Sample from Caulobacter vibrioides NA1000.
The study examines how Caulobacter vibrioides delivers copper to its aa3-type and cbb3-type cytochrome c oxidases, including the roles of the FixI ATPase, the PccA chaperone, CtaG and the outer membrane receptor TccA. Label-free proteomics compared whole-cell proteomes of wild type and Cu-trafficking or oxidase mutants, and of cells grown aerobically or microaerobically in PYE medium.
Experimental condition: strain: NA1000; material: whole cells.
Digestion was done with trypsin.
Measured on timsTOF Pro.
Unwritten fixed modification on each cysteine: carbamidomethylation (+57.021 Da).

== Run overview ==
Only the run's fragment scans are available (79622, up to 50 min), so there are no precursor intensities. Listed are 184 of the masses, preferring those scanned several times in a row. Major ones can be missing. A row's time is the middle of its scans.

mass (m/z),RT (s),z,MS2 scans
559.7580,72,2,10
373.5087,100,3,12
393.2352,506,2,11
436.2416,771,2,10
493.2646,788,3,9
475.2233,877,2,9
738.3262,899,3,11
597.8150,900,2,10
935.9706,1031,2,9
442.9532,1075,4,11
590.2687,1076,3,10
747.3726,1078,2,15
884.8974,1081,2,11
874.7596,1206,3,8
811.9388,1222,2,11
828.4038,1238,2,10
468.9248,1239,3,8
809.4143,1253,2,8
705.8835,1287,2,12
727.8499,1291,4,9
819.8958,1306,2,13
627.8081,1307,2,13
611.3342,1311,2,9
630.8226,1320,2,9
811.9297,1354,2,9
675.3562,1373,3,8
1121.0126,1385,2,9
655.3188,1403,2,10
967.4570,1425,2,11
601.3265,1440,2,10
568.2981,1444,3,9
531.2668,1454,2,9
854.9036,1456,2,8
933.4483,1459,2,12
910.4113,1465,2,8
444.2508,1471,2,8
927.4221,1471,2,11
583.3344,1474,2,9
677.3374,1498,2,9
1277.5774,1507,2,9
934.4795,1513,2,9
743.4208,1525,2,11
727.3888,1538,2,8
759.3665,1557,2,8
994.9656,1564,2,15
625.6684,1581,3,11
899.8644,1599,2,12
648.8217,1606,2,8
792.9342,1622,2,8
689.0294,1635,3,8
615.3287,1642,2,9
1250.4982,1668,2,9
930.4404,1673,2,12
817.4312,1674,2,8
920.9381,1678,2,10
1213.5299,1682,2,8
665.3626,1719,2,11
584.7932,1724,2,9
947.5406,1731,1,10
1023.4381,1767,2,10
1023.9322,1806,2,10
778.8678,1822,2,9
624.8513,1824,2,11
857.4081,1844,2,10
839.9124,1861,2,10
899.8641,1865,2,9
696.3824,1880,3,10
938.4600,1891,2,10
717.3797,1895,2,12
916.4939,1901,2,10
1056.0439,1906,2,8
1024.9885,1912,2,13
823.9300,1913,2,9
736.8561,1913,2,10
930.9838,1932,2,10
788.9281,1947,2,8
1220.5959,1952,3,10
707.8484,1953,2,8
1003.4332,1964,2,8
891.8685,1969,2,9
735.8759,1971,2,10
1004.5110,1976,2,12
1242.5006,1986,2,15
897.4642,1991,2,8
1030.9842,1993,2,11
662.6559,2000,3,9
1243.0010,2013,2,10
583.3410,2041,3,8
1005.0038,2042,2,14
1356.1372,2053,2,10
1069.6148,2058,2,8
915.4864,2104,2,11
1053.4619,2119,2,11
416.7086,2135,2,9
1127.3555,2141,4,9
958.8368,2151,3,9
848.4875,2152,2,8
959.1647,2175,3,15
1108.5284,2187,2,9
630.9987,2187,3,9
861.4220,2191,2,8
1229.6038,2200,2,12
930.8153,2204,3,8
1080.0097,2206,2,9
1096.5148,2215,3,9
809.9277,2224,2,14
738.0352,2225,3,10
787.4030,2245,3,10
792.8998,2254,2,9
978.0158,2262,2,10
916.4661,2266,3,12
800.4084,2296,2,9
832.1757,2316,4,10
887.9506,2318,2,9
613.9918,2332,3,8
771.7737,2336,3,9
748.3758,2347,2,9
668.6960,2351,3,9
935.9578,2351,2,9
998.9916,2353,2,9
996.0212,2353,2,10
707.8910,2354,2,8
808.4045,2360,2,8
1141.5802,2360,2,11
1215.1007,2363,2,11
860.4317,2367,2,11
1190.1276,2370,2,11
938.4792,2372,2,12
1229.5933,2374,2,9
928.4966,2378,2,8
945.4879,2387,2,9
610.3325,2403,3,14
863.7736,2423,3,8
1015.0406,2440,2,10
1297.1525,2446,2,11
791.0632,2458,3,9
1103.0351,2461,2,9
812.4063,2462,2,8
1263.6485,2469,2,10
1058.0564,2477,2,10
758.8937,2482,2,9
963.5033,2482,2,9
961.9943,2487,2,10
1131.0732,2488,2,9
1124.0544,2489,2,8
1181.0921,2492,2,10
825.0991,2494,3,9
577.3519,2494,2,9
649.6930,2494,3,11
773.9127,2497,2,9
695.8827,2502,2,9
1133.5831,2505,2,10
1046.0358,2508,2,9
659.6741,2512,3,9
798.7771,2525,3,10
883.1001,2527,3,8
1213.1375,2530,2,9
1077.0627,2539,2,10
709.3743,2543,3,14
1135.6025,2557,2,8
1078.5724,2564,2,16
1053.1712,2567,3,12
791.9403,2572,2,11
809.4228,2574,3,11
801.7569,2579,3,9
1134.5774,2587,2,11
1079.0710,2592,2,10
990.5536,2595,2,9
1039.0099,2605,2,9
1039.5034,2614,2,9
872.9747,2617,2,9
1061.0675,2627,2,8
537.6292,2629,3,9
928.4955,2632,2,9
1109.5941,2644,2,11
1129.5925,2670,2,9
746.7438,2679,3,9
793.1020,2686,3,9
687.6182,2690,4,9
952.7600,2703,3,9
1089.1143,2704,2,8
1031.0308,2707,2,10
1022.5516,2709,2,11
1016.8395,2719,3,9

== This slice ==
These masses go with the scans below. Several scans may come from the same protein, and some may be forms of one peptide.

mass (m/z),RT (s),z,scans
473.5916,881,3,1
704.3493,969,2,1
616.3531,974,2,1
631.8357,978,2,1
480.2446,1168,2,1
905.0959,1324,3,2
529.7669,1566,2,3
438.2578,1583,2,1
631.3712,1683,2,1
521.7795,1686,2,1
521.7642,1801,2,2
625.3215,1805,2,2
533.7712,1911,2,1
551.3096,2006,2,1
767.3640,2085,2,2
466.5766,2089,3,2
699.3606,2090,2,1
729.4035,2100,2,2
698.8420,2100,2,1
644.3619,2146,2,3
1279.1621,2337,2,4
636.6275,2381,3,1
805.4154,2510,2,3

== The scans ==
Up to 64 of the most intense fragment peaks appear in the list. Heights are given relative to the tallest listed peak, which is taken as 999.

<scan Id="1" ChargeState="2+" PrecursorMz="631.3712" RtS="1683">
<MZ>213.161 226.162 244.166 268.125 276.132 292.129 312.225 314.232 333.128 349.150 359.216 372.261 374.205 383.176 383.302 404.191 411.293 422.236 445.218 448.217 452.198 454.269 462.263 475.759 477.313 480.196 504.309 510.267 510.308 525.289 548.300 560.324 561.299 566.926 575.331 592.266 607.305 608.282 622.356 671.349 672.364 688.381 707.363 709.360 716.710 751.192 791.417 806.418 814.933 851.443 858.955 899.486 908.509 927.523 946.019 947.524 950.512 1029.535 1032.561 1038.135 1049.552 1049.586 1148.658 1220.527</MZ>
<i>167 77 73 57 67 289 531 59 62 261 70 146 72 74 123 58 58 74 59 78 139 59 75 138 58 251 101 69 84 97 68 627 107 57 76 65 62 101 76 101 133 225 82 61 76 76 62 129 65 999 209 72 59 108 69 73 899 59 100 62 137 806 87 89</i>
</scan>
Fragment annotation:
mz,ion
244.166,y2
372.261,y3
560.324,y5
688.381,y6
851.443,y7
950.512,y8
475.759,y8^2
1049.586,y9
525.289,y9^2
1148.658,y10
213.161,b2
312.225,b3
411.293,b4
671.349,y6-NH3
1032.561,y9-NH3
383.302,a4
622.356,p-H2O^2
292.129,internal-YQ
349.150,internal-YQG
448.217,internal-VYQG
Potential peptides:
1. LVVVYQGMKPK - almost certain, 99%

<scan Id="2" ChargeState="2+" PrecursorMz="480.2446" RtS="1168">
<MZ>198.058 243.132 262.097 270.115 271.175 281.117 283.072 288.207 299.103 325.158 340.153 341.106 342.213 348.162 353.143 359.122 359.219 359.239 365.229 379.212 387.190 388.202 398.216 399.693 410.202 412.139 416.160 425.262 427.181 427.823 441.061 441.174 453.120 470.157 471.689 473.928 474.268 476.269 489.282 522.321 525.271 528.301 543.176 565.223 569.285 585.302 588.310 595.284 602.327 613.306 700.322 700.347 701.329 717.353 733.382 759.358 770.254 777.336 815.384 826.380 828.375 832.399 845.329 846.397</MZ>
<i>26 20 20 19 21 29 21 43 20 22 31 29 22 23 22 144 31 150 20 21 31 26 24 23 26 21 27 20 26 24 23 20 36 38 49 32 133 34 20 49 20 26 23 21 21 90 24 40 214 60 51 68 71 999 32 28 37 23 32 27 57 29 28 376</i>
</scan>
Fragment annotation:
mz,ion
288.207,y2
359.239,y3
474.268,y4
602.327,y5
717.353,y6
846.397,y7
243.132,b2
271.175,y2-NH3
342.213,y3-NH3
585.302,y5-NH3
700.322,y6-NH3
340.153,b3-H2O
359.122,internal-DQD
Potential peptides:
1. LEDQDALR - almost certain, 99%

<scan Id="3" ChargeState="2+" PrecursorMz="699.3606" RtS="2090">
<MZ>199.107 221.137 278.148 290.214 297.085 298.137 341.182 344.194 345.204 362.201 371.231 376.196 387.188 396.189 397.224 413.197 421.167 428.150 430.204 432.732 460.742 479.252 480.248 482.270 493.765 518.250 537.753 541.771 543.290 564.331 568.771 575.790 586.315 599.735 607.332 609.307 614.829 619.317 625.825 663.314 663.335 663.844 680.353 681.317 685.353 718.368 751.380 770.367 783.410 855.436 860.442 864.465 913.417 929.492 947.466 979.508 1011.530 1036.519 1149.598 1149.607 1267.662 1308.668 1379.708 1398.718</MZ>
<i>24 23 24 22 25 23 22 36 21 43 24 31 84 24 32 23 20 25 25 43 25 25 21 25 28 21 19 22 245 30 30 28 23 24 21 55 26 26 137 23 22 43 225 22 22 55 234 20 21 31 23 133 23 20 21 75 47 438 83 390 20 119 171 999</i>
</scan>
Fragment annotation:
mz,ion
387.188,y4
543.290,y5
680.353,y6
751.380,y7
376.196,y7^2
864.465,y8
432.732,y8^2
979.508,y9
1036.519,y10
1149.598,y11
625.825,y12^2
362.201,b3
718.368,b7
855.436,b8
1011.530,b9
619.317,b11^2
1308.668,b12
663.314,y6-NH3
344.194,b3-H2O
298.137,internal-PEA
Potential peptides:
1. FTLGDLAHRPEAA - almost certain, 99%

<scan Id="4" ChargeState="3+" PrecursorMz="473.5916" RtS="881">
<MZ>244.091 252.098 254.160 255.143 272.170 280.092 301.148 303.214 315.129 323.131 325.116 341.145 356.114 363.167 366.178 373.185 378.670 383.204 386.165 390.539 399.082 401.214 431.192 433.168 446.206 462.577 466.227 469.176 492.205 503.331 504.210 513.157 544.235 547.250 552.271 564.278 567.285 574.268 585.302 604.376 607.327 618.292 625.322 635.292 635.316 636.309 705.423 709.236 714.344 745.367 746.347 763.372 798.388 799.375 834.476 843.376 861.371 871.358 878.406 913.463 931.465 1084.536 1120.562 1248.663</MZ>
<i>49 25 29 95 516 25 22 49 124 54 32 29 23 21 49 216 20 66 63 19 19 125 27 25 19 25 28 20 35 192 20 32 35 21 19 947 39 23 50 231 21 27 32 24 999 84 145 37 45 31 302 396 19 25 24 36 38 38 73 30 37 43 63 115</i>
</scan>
Fragment annotation:
mz,ion
303.214,y2
503.331,y4
604.376,y5
705.423,y6
834.476,y7
1120.562,y10
1248.663,y11
585.302,b6
714.344,b7
552.271,y10-NH3^2
567.285,b6-H2O
Potential peptides:
1. GLKGDNETTSLKR - almost certain, 99%

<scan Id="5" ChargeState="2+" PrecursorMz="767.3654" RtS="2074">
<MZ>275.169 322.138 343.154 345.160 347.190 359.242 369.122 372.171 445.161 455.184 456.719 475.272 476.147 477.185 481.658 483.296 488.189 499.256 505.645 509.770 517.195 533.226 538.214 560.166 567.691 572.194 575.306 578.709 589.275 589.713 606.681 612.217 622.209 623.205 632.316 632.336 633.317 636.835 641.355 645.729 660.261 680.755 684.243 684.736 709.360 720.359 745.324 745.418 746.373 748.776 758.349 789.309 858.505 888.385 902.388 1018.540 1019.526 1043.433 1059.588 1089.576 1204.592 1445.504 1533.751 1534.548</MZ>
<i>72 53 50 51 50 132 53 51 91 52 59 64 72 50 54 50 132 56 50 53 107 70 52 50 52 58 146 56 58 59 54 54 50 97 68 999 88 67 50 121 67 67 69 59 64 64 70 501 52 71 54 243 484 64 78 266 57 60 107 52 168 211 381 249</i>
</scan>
Fragment annotation:
mz,ion
359.242,y3
575.306,y5
632.336,y6
745.418,y7
858.505,y8
1018.540,y9
509.770,y9^2
1089.576,y10
1204.592,y11
445.161,b4
789.309,b7
902.388,b8
758.349,p-H2O^2
345.160,internal-ACL
476.147,internal-EDAC
Potential peptides:
1. AEEDACLLGTDAIR - almost certain, 99%

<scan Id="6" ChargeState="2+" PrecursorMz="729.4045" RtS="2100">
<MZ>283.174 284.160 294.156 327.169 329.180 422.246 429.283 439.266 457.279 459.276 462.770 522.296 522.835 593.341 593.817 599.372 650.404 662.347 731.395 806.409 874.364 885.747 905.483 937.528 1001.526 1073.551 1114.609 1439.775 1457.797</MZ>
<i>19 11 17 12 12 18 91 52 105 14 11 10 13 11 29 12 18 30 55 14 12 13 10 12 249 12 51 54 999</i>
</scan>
Fragment annotation:
mz,ion
662.347,y6
1001.526,y9
1114.609,y10
457.279,b5
327.169,b4-NH3
439.266,b5-H2O
429.283,a5
1457.797,p
329.180,internal-GASL
Potential peptides:
1. KGASLPEIASSLER - about even, 60%

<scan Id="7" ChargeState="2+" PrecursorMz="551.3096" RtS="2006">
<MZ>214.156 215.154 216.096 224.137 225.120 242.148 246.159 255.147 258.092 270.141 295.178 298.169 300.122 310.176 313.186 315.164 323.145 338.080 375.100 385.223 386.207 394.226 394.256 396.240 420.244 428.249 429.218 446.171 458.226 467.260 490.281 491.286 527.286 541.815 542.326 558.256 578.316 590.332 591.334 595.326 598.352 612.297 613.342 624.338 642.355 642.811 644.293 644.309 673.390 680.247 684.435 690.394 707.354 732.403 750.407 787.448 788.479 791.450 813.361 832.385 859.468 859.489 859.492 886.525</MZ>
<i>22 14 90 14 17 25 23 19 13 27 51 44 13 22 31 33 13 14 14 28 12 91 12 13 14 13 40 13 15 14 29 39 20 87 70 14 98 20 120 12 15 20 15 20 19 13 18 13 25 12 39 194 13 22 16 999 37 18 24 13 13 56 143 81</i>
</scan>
Fragment annotation:
mz,ion
246.159,y2
490.281,y4
591.334,y5
690.394,y6
787.448,y7
394.226,y7^2
886.525,y8
216.096,b2
315.164,b3
385.223,y7-H2O^2
429.218,internal-PVTM
Potential peptides:
1. TNVPVTMLAR - almost certain, 99%

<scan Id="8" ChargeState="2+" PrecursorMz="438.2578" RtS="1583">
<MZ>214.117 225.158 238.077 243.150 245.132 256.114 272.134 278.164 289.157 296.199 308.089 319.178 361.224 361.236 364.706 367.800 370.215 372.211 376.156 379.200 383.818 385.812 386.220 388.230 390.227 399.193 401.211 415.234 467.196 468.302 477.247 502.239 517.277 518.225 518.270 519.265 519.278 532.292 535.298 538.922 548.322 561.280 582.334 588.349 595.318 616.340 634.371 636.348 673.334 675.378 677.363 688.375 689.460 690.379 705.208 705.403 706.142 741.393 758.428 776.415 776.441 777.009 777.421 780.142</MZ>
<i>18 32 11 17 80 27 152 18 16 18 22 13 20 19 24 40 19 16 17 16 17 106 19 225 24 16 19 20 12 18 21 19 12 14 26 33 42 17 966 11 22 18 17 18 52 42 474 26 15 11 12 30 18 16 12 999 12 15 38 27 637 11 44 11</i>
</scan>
Fragment annotation:
mz,ion
388.230,y3
535.298,y4
634.371,y5
705.403,y6
776.441,y7
272.134,y2-NH3
518.270,y4-NH3
688.375,y6-NH3
214.117,internal-VN
Potential peptides:
1. VAAVFVNR - almost certain, 99%

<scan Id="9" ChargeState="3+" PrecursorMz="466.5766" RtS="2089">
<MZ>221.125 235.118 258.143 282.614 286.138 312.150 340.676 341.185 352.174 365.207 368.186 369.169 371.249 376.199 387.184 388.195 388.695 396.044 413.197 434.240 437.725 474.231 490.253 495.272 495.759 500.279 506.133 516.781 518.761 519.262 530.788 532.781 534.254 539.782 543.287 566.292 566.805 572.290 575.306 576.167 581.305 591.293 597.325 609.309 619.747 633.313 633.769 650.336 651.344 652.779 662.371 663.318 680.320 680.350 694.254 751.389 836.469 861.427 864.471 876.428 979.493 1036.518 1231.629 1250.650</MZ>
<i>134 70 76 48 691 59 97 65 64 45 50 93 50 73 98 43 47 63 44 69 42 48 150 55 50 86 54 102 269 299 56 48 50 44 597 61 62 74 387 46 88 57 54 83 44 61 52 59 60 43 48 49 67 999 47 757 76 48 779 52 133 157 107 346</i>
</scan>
Same neutral mass as scan 3, in a different charge state and at about the same time. The peaks in common include scan 3's y4, y5, y6, y7, y7^2, y8, y9 and y10.
Fragment annotation:
mz,ion
387.184,y4
543.287,y5
680.350,y6
340.676,y6^2
751.389,y7
376.199,y7^2
864.471,y8
979.493,y9
490.253,y9^2
1036.518,y10
518.761,y10^2
575.306,y11^2
1250.650,y12
534.254,b5
663.318,y6-NH3
566.292,y11-H2O^2
221.125,a2
286.138,internal-LGD
365.207,internal-AHR
519.262,y10^2 13C
Potential peptides:
1. FTLGDLAHRPEAA - almost certain, 99%

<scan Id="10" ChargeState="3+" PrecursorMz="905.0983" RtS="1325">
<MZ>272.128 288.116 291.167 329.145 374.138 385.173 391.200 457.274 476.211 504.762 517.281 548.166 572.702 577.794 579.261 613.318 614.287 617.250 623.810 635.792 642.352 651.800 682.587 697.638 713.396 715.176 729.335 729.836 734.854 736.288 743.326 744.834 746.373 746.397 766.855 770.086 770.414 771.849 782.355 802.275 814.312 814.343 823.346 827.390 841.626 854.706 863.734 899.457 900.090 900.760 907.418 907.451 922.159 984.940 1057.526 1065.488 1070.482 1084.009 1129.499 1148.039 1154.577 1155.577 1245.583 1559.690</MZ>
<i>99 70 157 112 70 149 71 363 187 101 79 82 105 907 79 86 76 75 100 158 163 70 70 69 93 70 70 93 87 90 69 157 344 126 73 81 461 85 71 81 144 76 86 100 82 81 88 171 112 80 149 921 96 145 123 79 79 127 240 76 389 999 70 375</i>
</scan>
Fragment annotation:
mz,ion
457.274,y5
642.352,y7
713.396,y8
770.414,y9
899.457,y10
1057.526,y12
1154.577,y13
577.794,y13^2
613.318,y14^2
734.854,y17^2
1084.009,y24^2
1148.039,y26^2
476.211,b5
746.373,b8
1245.583,b13
651.800,b14^2
744.834,b16^2
1559.690,b17
614.287,b13-H2O^2
771.849,b17-NH3^2
288.116,internal-SAE
329.145,internal-AEGA
385.173,internal-PSAE
Potential peptides:
1. AFAEGAAKPEGSEGEGAPSAEGAGQPAAAK - highly likely, 90%

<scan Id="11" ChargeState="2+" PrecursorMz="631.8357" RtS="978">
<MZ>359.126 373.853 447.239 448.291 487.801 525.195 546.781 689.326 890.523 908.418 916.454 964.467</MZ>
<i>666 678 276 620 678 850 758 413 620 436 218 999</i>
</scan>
Fragment annotation:
mz,ion
964.467,y9
546.781,y10^2
916.454,b9
Potential peptides:
1. GLKGDNETTSLK - highly likely, 90%

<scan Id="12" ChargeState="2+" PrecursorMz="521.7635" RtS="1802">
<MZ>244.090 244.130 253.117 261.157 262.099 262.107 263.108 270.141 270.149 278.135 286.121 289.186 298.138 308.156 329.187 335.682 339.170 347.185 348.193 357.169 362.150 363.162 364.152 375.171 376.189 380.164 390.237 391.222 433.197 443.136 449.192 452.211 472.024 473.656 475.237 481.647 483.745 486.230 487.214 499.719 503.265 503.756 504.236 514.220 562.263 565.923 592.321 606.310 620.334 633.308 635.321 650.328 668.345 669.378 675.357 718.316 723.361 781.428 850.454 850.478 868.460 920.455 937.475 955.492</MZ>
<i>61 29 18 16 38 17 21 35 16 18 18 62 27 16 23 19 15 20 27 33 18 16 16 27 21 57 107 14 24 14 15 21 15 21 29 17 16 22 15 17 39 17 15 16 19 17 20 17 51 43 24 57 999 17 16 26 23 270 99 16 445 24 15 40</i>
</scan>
Fragment annotation:
mz,ion
289.186,y3
390.237,y4
668.345,y6
781.428,y7
391.222,y7^2
868.460,y8
955.492,y9
262.107,b3
503.265,y5-H2O
650.328,y6-H2O
850.454,y8-H2O
937.475,y9-H2O
244.090,b3-H2O
504.236,b5-H2O
244.130,internal-TAA
348.193,internal-SIF
375.171,internal-MTAA
380.164,internal-FMT
Potential peptides:
1. SSSIFMTAAK - almost certain, 99%

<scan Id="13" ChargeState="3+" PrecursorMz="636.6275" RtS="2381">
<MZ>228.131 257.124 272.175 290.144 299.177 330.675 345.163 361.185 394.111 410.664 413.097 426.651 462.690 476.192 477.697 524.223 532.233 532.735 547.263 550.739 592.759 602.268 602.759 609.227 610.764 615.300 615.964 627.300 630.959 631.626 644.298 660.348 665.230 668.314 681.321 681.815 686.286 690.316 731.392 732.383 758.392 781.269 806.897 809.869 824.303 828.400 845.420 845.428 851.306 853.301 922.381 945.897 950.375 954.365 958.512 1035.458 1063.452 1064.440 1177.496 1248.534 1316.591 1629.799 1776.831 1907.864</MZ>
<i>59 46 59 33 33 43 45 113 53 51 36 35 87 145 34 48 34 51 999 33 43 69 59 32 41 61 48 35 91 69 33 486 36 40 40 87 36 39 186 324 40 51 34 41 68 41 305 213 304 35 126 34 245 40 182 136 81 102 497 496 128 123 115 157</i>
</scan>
Fragment annotation:
mz,ion
290.144,y2
361.185,y3
547.263,y4
660.348,y5
330.675,y5^2
731.392,y6
845.428,y7
958.512,y8
1629.799,y14
1776.831,y15
394.111,b3
665.230,b5
851.306,b7
950.375,b8
1063.452,b9
532.233,b9^2
1177.496,b10
1248.534,b11
681.321,b12^2
809.869,b14^2
828.400,y7-NH3
806.897,y14-NH3^2
922.381,a8
1035.458,a9
615.300,p-CH4SO^3
630.959,p-NH3^3
1907.864,p
Potential peptides:
1. MM(ox)DDRDAVLNALWADR - more likely than not, 75%
2. M(ox)MDDRDAVLNALWADR - less likely, 20%
The site of the modification is ambiguous.

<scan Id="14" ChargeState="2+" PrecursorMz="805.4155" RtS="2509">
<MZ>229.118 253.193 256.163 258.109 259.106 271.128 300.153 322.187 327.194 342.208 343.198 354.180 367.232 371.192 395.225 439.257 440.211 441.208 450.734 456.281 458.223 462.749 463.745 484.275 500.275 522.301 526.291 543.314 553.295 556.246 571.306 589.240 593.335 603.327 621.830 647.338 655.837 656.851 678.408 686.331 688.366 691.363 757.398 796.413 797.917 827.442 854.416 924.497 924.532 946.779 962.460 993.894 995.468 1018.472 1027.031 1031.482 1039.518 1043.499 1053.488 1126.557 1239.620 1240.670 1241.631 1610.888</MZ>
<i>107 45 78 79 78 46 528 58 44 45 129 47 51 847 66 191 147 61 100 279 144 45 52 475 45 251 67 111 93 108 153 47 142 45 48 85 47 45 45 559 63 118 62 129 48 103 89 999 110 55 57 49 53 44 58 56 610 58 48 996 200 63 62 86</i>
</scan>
Fragment annotation:
mz,ion
322.187,y2
522.301,y4
593.335,y5
827.442,y7
924.497,y8
462.749,y8^2
1039.518,y9
1126.557,y10
1239.620,y11
655.837,y12^2
691.363,y13^2
229.118,b2
300.153,b3
371.192,b4
484.275,b5
571.306,b6
686.331,b7
854.416,b9
553.295,b6-H2O
343.198,a4
456.281,a5
543.314,a6
796.413,p-H2O^2
256.163,internal-AAL
258.109,internal-DAA
Potential peptides:
1. LDAALSDPAYASLFR - almost certain, 99%

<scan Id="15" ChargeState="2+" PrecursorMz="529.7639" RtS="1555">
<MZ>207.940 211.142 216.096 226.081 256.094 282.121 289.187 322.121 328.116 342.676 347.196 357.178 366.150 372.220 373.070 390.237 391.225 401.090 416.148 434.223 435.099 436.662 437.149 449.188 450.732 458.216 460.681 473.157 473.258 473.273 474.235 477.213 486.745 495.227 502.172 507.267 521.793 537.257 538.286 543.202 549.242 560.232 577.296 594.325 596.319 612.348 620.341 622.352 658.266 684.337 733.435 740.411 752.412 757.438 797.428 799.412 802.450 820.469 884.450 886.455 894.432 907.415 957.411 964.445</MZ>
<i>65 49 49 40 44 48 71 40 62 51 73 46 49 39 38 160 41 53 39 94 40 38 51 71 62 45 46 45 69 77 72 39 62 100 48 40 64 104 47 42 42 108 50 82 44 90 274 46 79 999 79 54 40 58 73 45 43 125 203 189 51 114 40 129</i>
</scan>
Against scan 12, the neutral mass is about 16.00 Da heavier. The peaks in common include scan 12's y3 and y4. Shifted by that mass: that scan's y6 to 684.337, y7 to 797.428, y8 to 884.450.
Fragment annotation:
mz,ion
289.187,y3
390.237,y4
684.337,y6
342.676,y6^2
797.428,y7
884.450,y8
372.220,y4-H2O
473.273,y5-CH4SO
620.341,y6-CH4SO
434.223,y8-NH3^2
357.178,b4-H2O
495.227,internal-SIFM(ox)
Potential peptides:
1. SSSIFM(ox)TAAK - almost certain, 99%

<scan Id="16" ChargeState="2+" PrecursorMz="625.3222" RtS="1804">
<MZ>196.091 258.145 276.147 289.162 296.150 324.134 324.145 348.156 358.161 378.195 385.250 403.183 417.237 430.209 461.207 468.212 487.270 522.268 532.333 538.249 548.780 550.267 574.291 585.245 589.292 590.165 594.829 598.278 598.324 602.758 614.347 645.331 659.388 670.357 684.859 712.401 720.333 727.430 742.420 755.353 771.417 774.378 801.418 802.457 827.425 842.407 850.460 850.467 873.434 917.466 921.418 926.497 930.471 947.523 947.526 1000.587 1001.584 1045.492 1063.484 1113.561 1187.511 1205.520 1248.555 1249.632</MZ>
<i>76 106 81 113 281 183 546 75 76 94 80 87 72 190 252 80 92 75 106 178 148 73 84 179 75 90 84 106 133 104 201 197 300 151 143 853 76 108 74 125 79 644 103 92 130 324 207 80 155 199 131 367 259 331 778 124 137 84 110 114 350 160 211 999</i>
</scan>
Fragment annotation:
mz,ion
385.250,y3
712.401,y6
827.425,y7
926.497,y8
324.145,b2
538.249,b4
598.324,y5-NH3
296.150,a2
1249.632,p
Potential peptides:
1. HWVDPTEPLR - highly likely, 90%
Likely also present: GFNGVEALGDNR (2+, m/z 624.80): y2 289.162, y4 461.207, y5 574.291, y6 645.331, y7 774.378, y9 930.471

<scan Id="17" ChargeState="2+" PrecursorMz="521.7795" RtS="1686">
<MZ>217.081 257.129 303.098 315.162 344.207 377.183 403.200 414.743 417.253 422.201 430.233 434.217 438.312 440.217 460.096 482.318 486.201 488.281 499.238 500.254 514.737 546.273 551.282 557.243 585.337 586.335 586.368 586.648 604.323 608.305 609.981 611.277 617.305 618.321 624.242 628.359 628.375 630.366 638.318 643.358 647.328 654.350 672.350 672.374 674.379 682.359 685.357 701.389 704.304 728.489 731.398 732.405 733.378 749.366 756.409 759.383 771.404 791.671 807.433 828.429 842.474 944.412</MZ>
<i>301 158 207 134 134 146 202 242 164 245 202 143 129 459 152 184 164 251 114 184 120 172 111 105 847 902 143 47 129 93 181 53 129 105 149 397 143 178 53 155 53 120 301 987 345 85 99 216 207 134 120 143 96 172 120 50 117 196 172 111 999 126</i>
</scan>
Fragment annotation:
mz,ion
417.253,y3
488.281,y4
585.337,y5
672.374,y6
842.474,y8
654.350,y6-H2O
440.217,b5-H2O
608.305,b7-H2O
Potential peptides:
1. EAGLSPAELR - almost certain, 99%

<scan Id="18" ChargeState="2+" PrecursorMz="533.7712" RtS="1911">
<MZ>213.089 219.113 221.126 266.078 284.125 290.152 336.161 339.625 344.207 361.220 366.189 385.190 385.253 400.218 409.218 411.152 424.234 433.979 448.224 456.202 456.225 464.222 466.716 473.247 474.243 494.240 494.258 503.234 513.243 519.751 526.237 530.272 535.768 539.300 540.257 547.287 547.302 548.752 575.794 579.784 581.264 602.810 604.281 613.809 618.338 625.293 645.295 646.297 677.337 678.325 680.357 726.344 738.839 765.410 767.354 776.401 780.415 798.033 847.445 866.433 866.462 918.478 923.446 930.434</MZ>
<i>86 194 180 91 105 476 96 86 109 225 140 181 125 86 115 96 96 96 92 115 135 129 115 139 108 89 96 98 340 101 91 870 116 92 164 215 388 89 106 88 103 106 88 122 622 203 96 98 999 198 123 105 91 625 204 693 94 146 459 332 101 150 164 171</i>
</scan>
Fragment annotation:
mz,ion
547.302,y4
618.338,y5
765.410,y6
866.462,y7
530.272,y4-NH3
284.125,b3-H2O
494.240,internal-FAFQ
Potential peptides:
1. EATFAFQPR - almost certain, 99%

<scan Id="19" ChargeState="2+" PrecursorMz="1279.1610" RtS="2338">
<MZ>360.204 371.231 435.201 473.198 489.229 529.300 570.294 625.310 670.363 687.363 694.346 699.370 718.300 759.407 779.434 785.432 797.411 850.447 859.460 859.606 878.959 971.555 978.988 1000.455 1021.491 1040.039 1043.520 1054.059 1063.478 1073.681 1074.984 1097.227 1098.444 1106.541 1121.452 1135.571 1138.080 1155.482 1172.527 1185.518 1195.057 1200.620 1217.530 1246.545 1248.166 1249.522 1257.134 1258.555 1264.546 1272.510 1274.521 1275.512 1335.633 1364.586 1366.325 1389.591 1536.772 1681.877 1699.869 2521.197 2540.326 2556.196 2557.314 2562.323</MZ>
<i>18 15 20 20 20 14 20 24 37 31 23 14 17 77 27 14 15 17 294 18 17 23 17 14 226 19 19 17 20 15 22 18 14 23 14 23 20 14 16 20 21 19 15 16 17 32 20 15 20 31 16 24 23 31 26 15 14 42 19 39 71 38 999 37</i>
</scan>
Fragment annotation:
mz,ion
694.346,y5
1021.491,y8
1043.520,y20^2
371.231,b4
529.300,b6
687.363,b8
859.460,b10
1681.877,y15-NH3
2557.314,p
Potential peptides:
1. SAVLTGSAATPPEGAILPETYEVQR - highly likely, 90%

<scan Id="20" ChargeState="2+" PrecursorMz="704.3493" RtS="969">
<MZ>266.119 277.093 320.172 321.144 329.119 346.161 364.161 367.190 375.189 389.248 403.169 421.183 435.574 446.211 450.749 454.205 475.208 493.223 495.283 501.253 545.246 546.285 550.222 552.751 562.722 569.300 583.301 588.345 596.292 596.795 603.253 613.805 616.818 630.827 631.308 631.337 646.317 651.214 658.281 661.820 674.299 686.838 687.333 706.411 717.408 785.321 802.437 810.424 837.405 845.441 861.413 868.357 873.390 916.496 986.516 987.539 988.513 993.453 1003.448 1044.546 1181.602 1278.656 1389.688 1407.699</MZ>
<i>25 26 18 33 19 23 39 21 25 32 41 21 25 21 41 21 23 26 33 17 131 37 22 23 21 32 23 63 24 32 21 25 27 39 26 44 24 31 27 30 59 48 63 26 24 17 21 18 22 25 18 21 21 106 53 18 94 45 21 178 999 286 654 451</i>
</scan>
Fragment annotation:
mz,ion
389.248,y3
588.345,y5
845.441,y7
916.496,y8
1044.546,y10
1181.602,y11
1278.656,y12
364.161,b3
421.183,b4
630.827,y12-H2O^2
631.308,y12-NH3^2
403.169,b4-H2O
545.246,b6-H2O
674.299,b7-H2O
873.390,b9-H2O
1407.699,p
Potential peptides:
1. EPHGAAEQAQTLR - almost certain, 99%

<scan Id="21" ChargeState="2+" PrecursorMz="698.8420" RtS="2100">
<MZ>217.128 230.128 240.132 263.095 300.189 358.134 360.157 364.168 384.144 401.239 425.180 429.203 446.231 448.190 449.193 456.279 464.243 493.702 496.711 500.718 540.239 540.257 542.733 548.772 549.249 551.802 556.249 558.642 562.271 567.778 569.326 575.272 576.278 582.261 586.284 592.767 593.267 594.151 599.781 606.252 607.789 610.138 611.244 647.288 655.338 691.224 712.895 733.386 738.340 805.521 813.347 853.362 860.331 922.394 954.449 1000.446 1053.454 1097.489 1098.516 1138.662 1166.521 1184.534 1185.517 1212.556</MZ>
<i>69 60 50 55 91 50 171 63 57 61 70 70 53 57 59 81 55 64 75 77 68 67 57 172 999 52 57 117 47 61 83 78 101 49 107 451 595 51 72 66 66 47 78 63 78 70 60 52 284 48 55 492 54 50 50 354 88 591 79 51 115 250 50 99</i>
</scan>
Fragment annotation:
mz,ion
446.231,y4
575.272,y5
738.340,y6
853.362,y7
1000.446,y8
500.718,y8^2
1097.489,y9
549.249,y9^2
1184.534,y10
592.767,y10^2
300.189,b3
429.203,y4-NH3
540.239,y9-H2O^2
1166.521,y10-H2O
358.134,internal-ENN
360.157,internal-PFD
593.267,y10^2 13C
Potential peptides:
1. LVSPFDYENNAK - almost certain, 99%

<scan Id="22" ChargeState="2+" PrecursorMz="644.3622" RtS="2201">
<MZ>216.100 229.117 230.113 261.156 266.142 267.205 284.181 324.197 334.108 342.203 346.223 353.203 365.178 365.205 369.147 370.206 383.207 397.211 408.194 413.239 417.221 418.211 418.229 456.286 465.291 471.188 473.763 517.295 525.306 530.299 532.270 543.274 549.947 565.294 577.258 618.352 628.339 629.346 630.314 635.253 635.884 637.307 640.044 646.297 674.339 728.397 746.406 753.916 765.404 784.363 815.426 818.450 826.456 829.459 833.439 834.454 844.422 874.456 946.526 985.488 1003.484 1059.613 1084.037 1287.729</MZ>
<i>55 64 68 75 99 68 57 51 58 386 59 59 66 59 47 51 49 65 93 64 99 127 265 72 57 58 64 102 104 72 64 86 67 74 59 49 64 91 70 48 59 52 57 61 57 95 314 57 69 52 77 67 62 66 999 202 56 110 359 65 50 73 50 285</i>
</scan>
Fragment annotation: -
Potential peptides: unknown

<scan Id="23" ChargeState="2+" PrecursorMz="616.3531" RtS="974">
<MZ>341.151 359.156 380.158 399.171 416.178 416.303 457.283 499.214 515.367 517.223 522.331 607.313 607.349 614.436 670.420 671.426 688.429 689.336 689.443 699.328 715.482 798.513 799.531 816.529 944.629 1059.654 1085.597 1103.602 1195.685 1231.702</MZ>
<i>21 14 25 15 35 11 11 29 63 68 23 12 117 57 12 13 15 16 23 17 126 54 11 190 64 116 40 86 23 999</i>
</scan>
Fragment annotation:
mz,ion
416.303,y3
515.367,y4
614.436,y5
715.482,y6
816.529,y7
944.629,y8
1059.654,y9
416.178,b4
517.223,b5
1085.597,b10
798.513,y7-H2O
499.214,b5-H2O
699.328,b7-H2O
607.349,p-H2O^2
1231.702,p
359.156,internal-DDK
Potential peptides:
1. GDDKTTVVLRK - about even, 55%
2. DGDKTTVVLRK - less likely, 35%
Another sequence also explains some of the peaks.

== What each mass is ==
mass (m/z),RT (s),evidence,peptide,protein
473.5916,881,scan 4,GLKGDNETTSLKR,Helicase ATP-binding domain-containing protein (Q9A6P6)
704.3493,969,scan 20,EPHGAAEQAQTLR,Helicase ATP-binding domain-containing protein (Q9A6P6)
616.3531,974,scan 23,GDDKTTVVLRK (uncertain),-
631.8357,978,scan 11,GLKGDNETTSLK,Helicase ATP-binding domain-containing protein (Q9A6P6)
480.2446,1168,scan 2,LEDQDALR,"Phosphohydrolase, Icc family (A0A0H3C7L2)"
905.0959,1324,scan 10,AFAEGAAKPEGSEGEGAPSAEGAGQPAAAK,Magnesium transporter MgtE intracellular domain-containing protein (A0A0H3C9Y2)
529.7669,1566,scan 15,SSSIFM(ox)TAAK,mltG
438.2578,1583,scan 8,VAAVFVNR,mltG
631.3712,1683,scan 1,LVVVYQGMKPK,Magnesium transporter MgtE intracellular domain-containing protein (A0A0H3C9Y2)
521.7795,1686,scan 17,EAGLSPAELR,Magnesium transporter MgtE intracellular domain-containing protein (A0A0H3C9Y2)
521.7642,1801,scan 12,SSSIFMTAAK,mltG
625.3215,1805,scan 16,HWVDPTEPLR,Helicase ATP-binding domain-containing protein (Q9A6P6)
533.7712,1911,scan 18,EATFAFQPR,Helicase ATP-binding domain-containing protein (Q9A6P6)
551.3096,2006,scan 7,TNVPVTMLAR,recR
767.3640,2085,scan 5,AEEDACLLGTDAIR,Helicase ATP-binding domain-containing protein (Q9A6P6)
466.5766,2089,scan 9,FTLGDLAHRPEAA,"Phosphohydrolase, Icc family (A0A0H3C7L2)"
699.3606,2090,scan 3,FTLGDLAHRPEAA,"Phosphohydrolase, Icc family (A0A0H3C7L2)"
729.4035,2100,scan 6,KGASLPEIASSLER (uncertain),"mltG, if the peptide is right"
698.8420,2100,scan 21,LVSPFDYENNAK,Helicase ATP-binding domain-containing protein (Q9A6P6)
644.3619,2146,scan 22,unlabelled,-
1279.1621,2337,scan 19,SAVLTGSAATPPEGAILPETYEVQR,mltG
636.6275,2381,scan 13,MM(ox)DDRDAVLNALWADR (site uncertain),mltG
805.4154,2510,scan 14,LDAALSDPAYASLFR,"Phosphohydrolase, Icc family (A0A0H3C7L2)"

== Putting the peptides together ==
- Scans 1, 10 and 17: 3 peptides of Magnesium transporter MgtE intracellular domain-containing protein (CCNA_02138, A0A0H3C9Y2). These scans cover residues 39-68, 85-94 and 159-169 of its 264 residues.
- Scans 2, 3, 9 and 14: 3 peptides of Phosphohydrolase, Icc family (CCNA_01216, A0A0H3C7L2). These scans cover residues 166-180, 199-206 and 293-305 of its 305 residues.
- Scans 4, 5, 11, 16, 18, 20 and 21: 7 peptides of Helicase ATP-binding domain-containing protein (CC_2038, Q9A6P6). These scans cover residues 101-113, 224-232, 428-440, 676-685, 732-743 and 820-833 of its 940 residues.
- Scans 8, 12, 13, 15 and 19: 4 peptides of Endolytic murein transglycosylase (mltG, A0A0H3C7B6). These scans cover residues 92-101, 157-181, 192-207 and 239-246 of its 366 residues. Scan 6 may belong here too.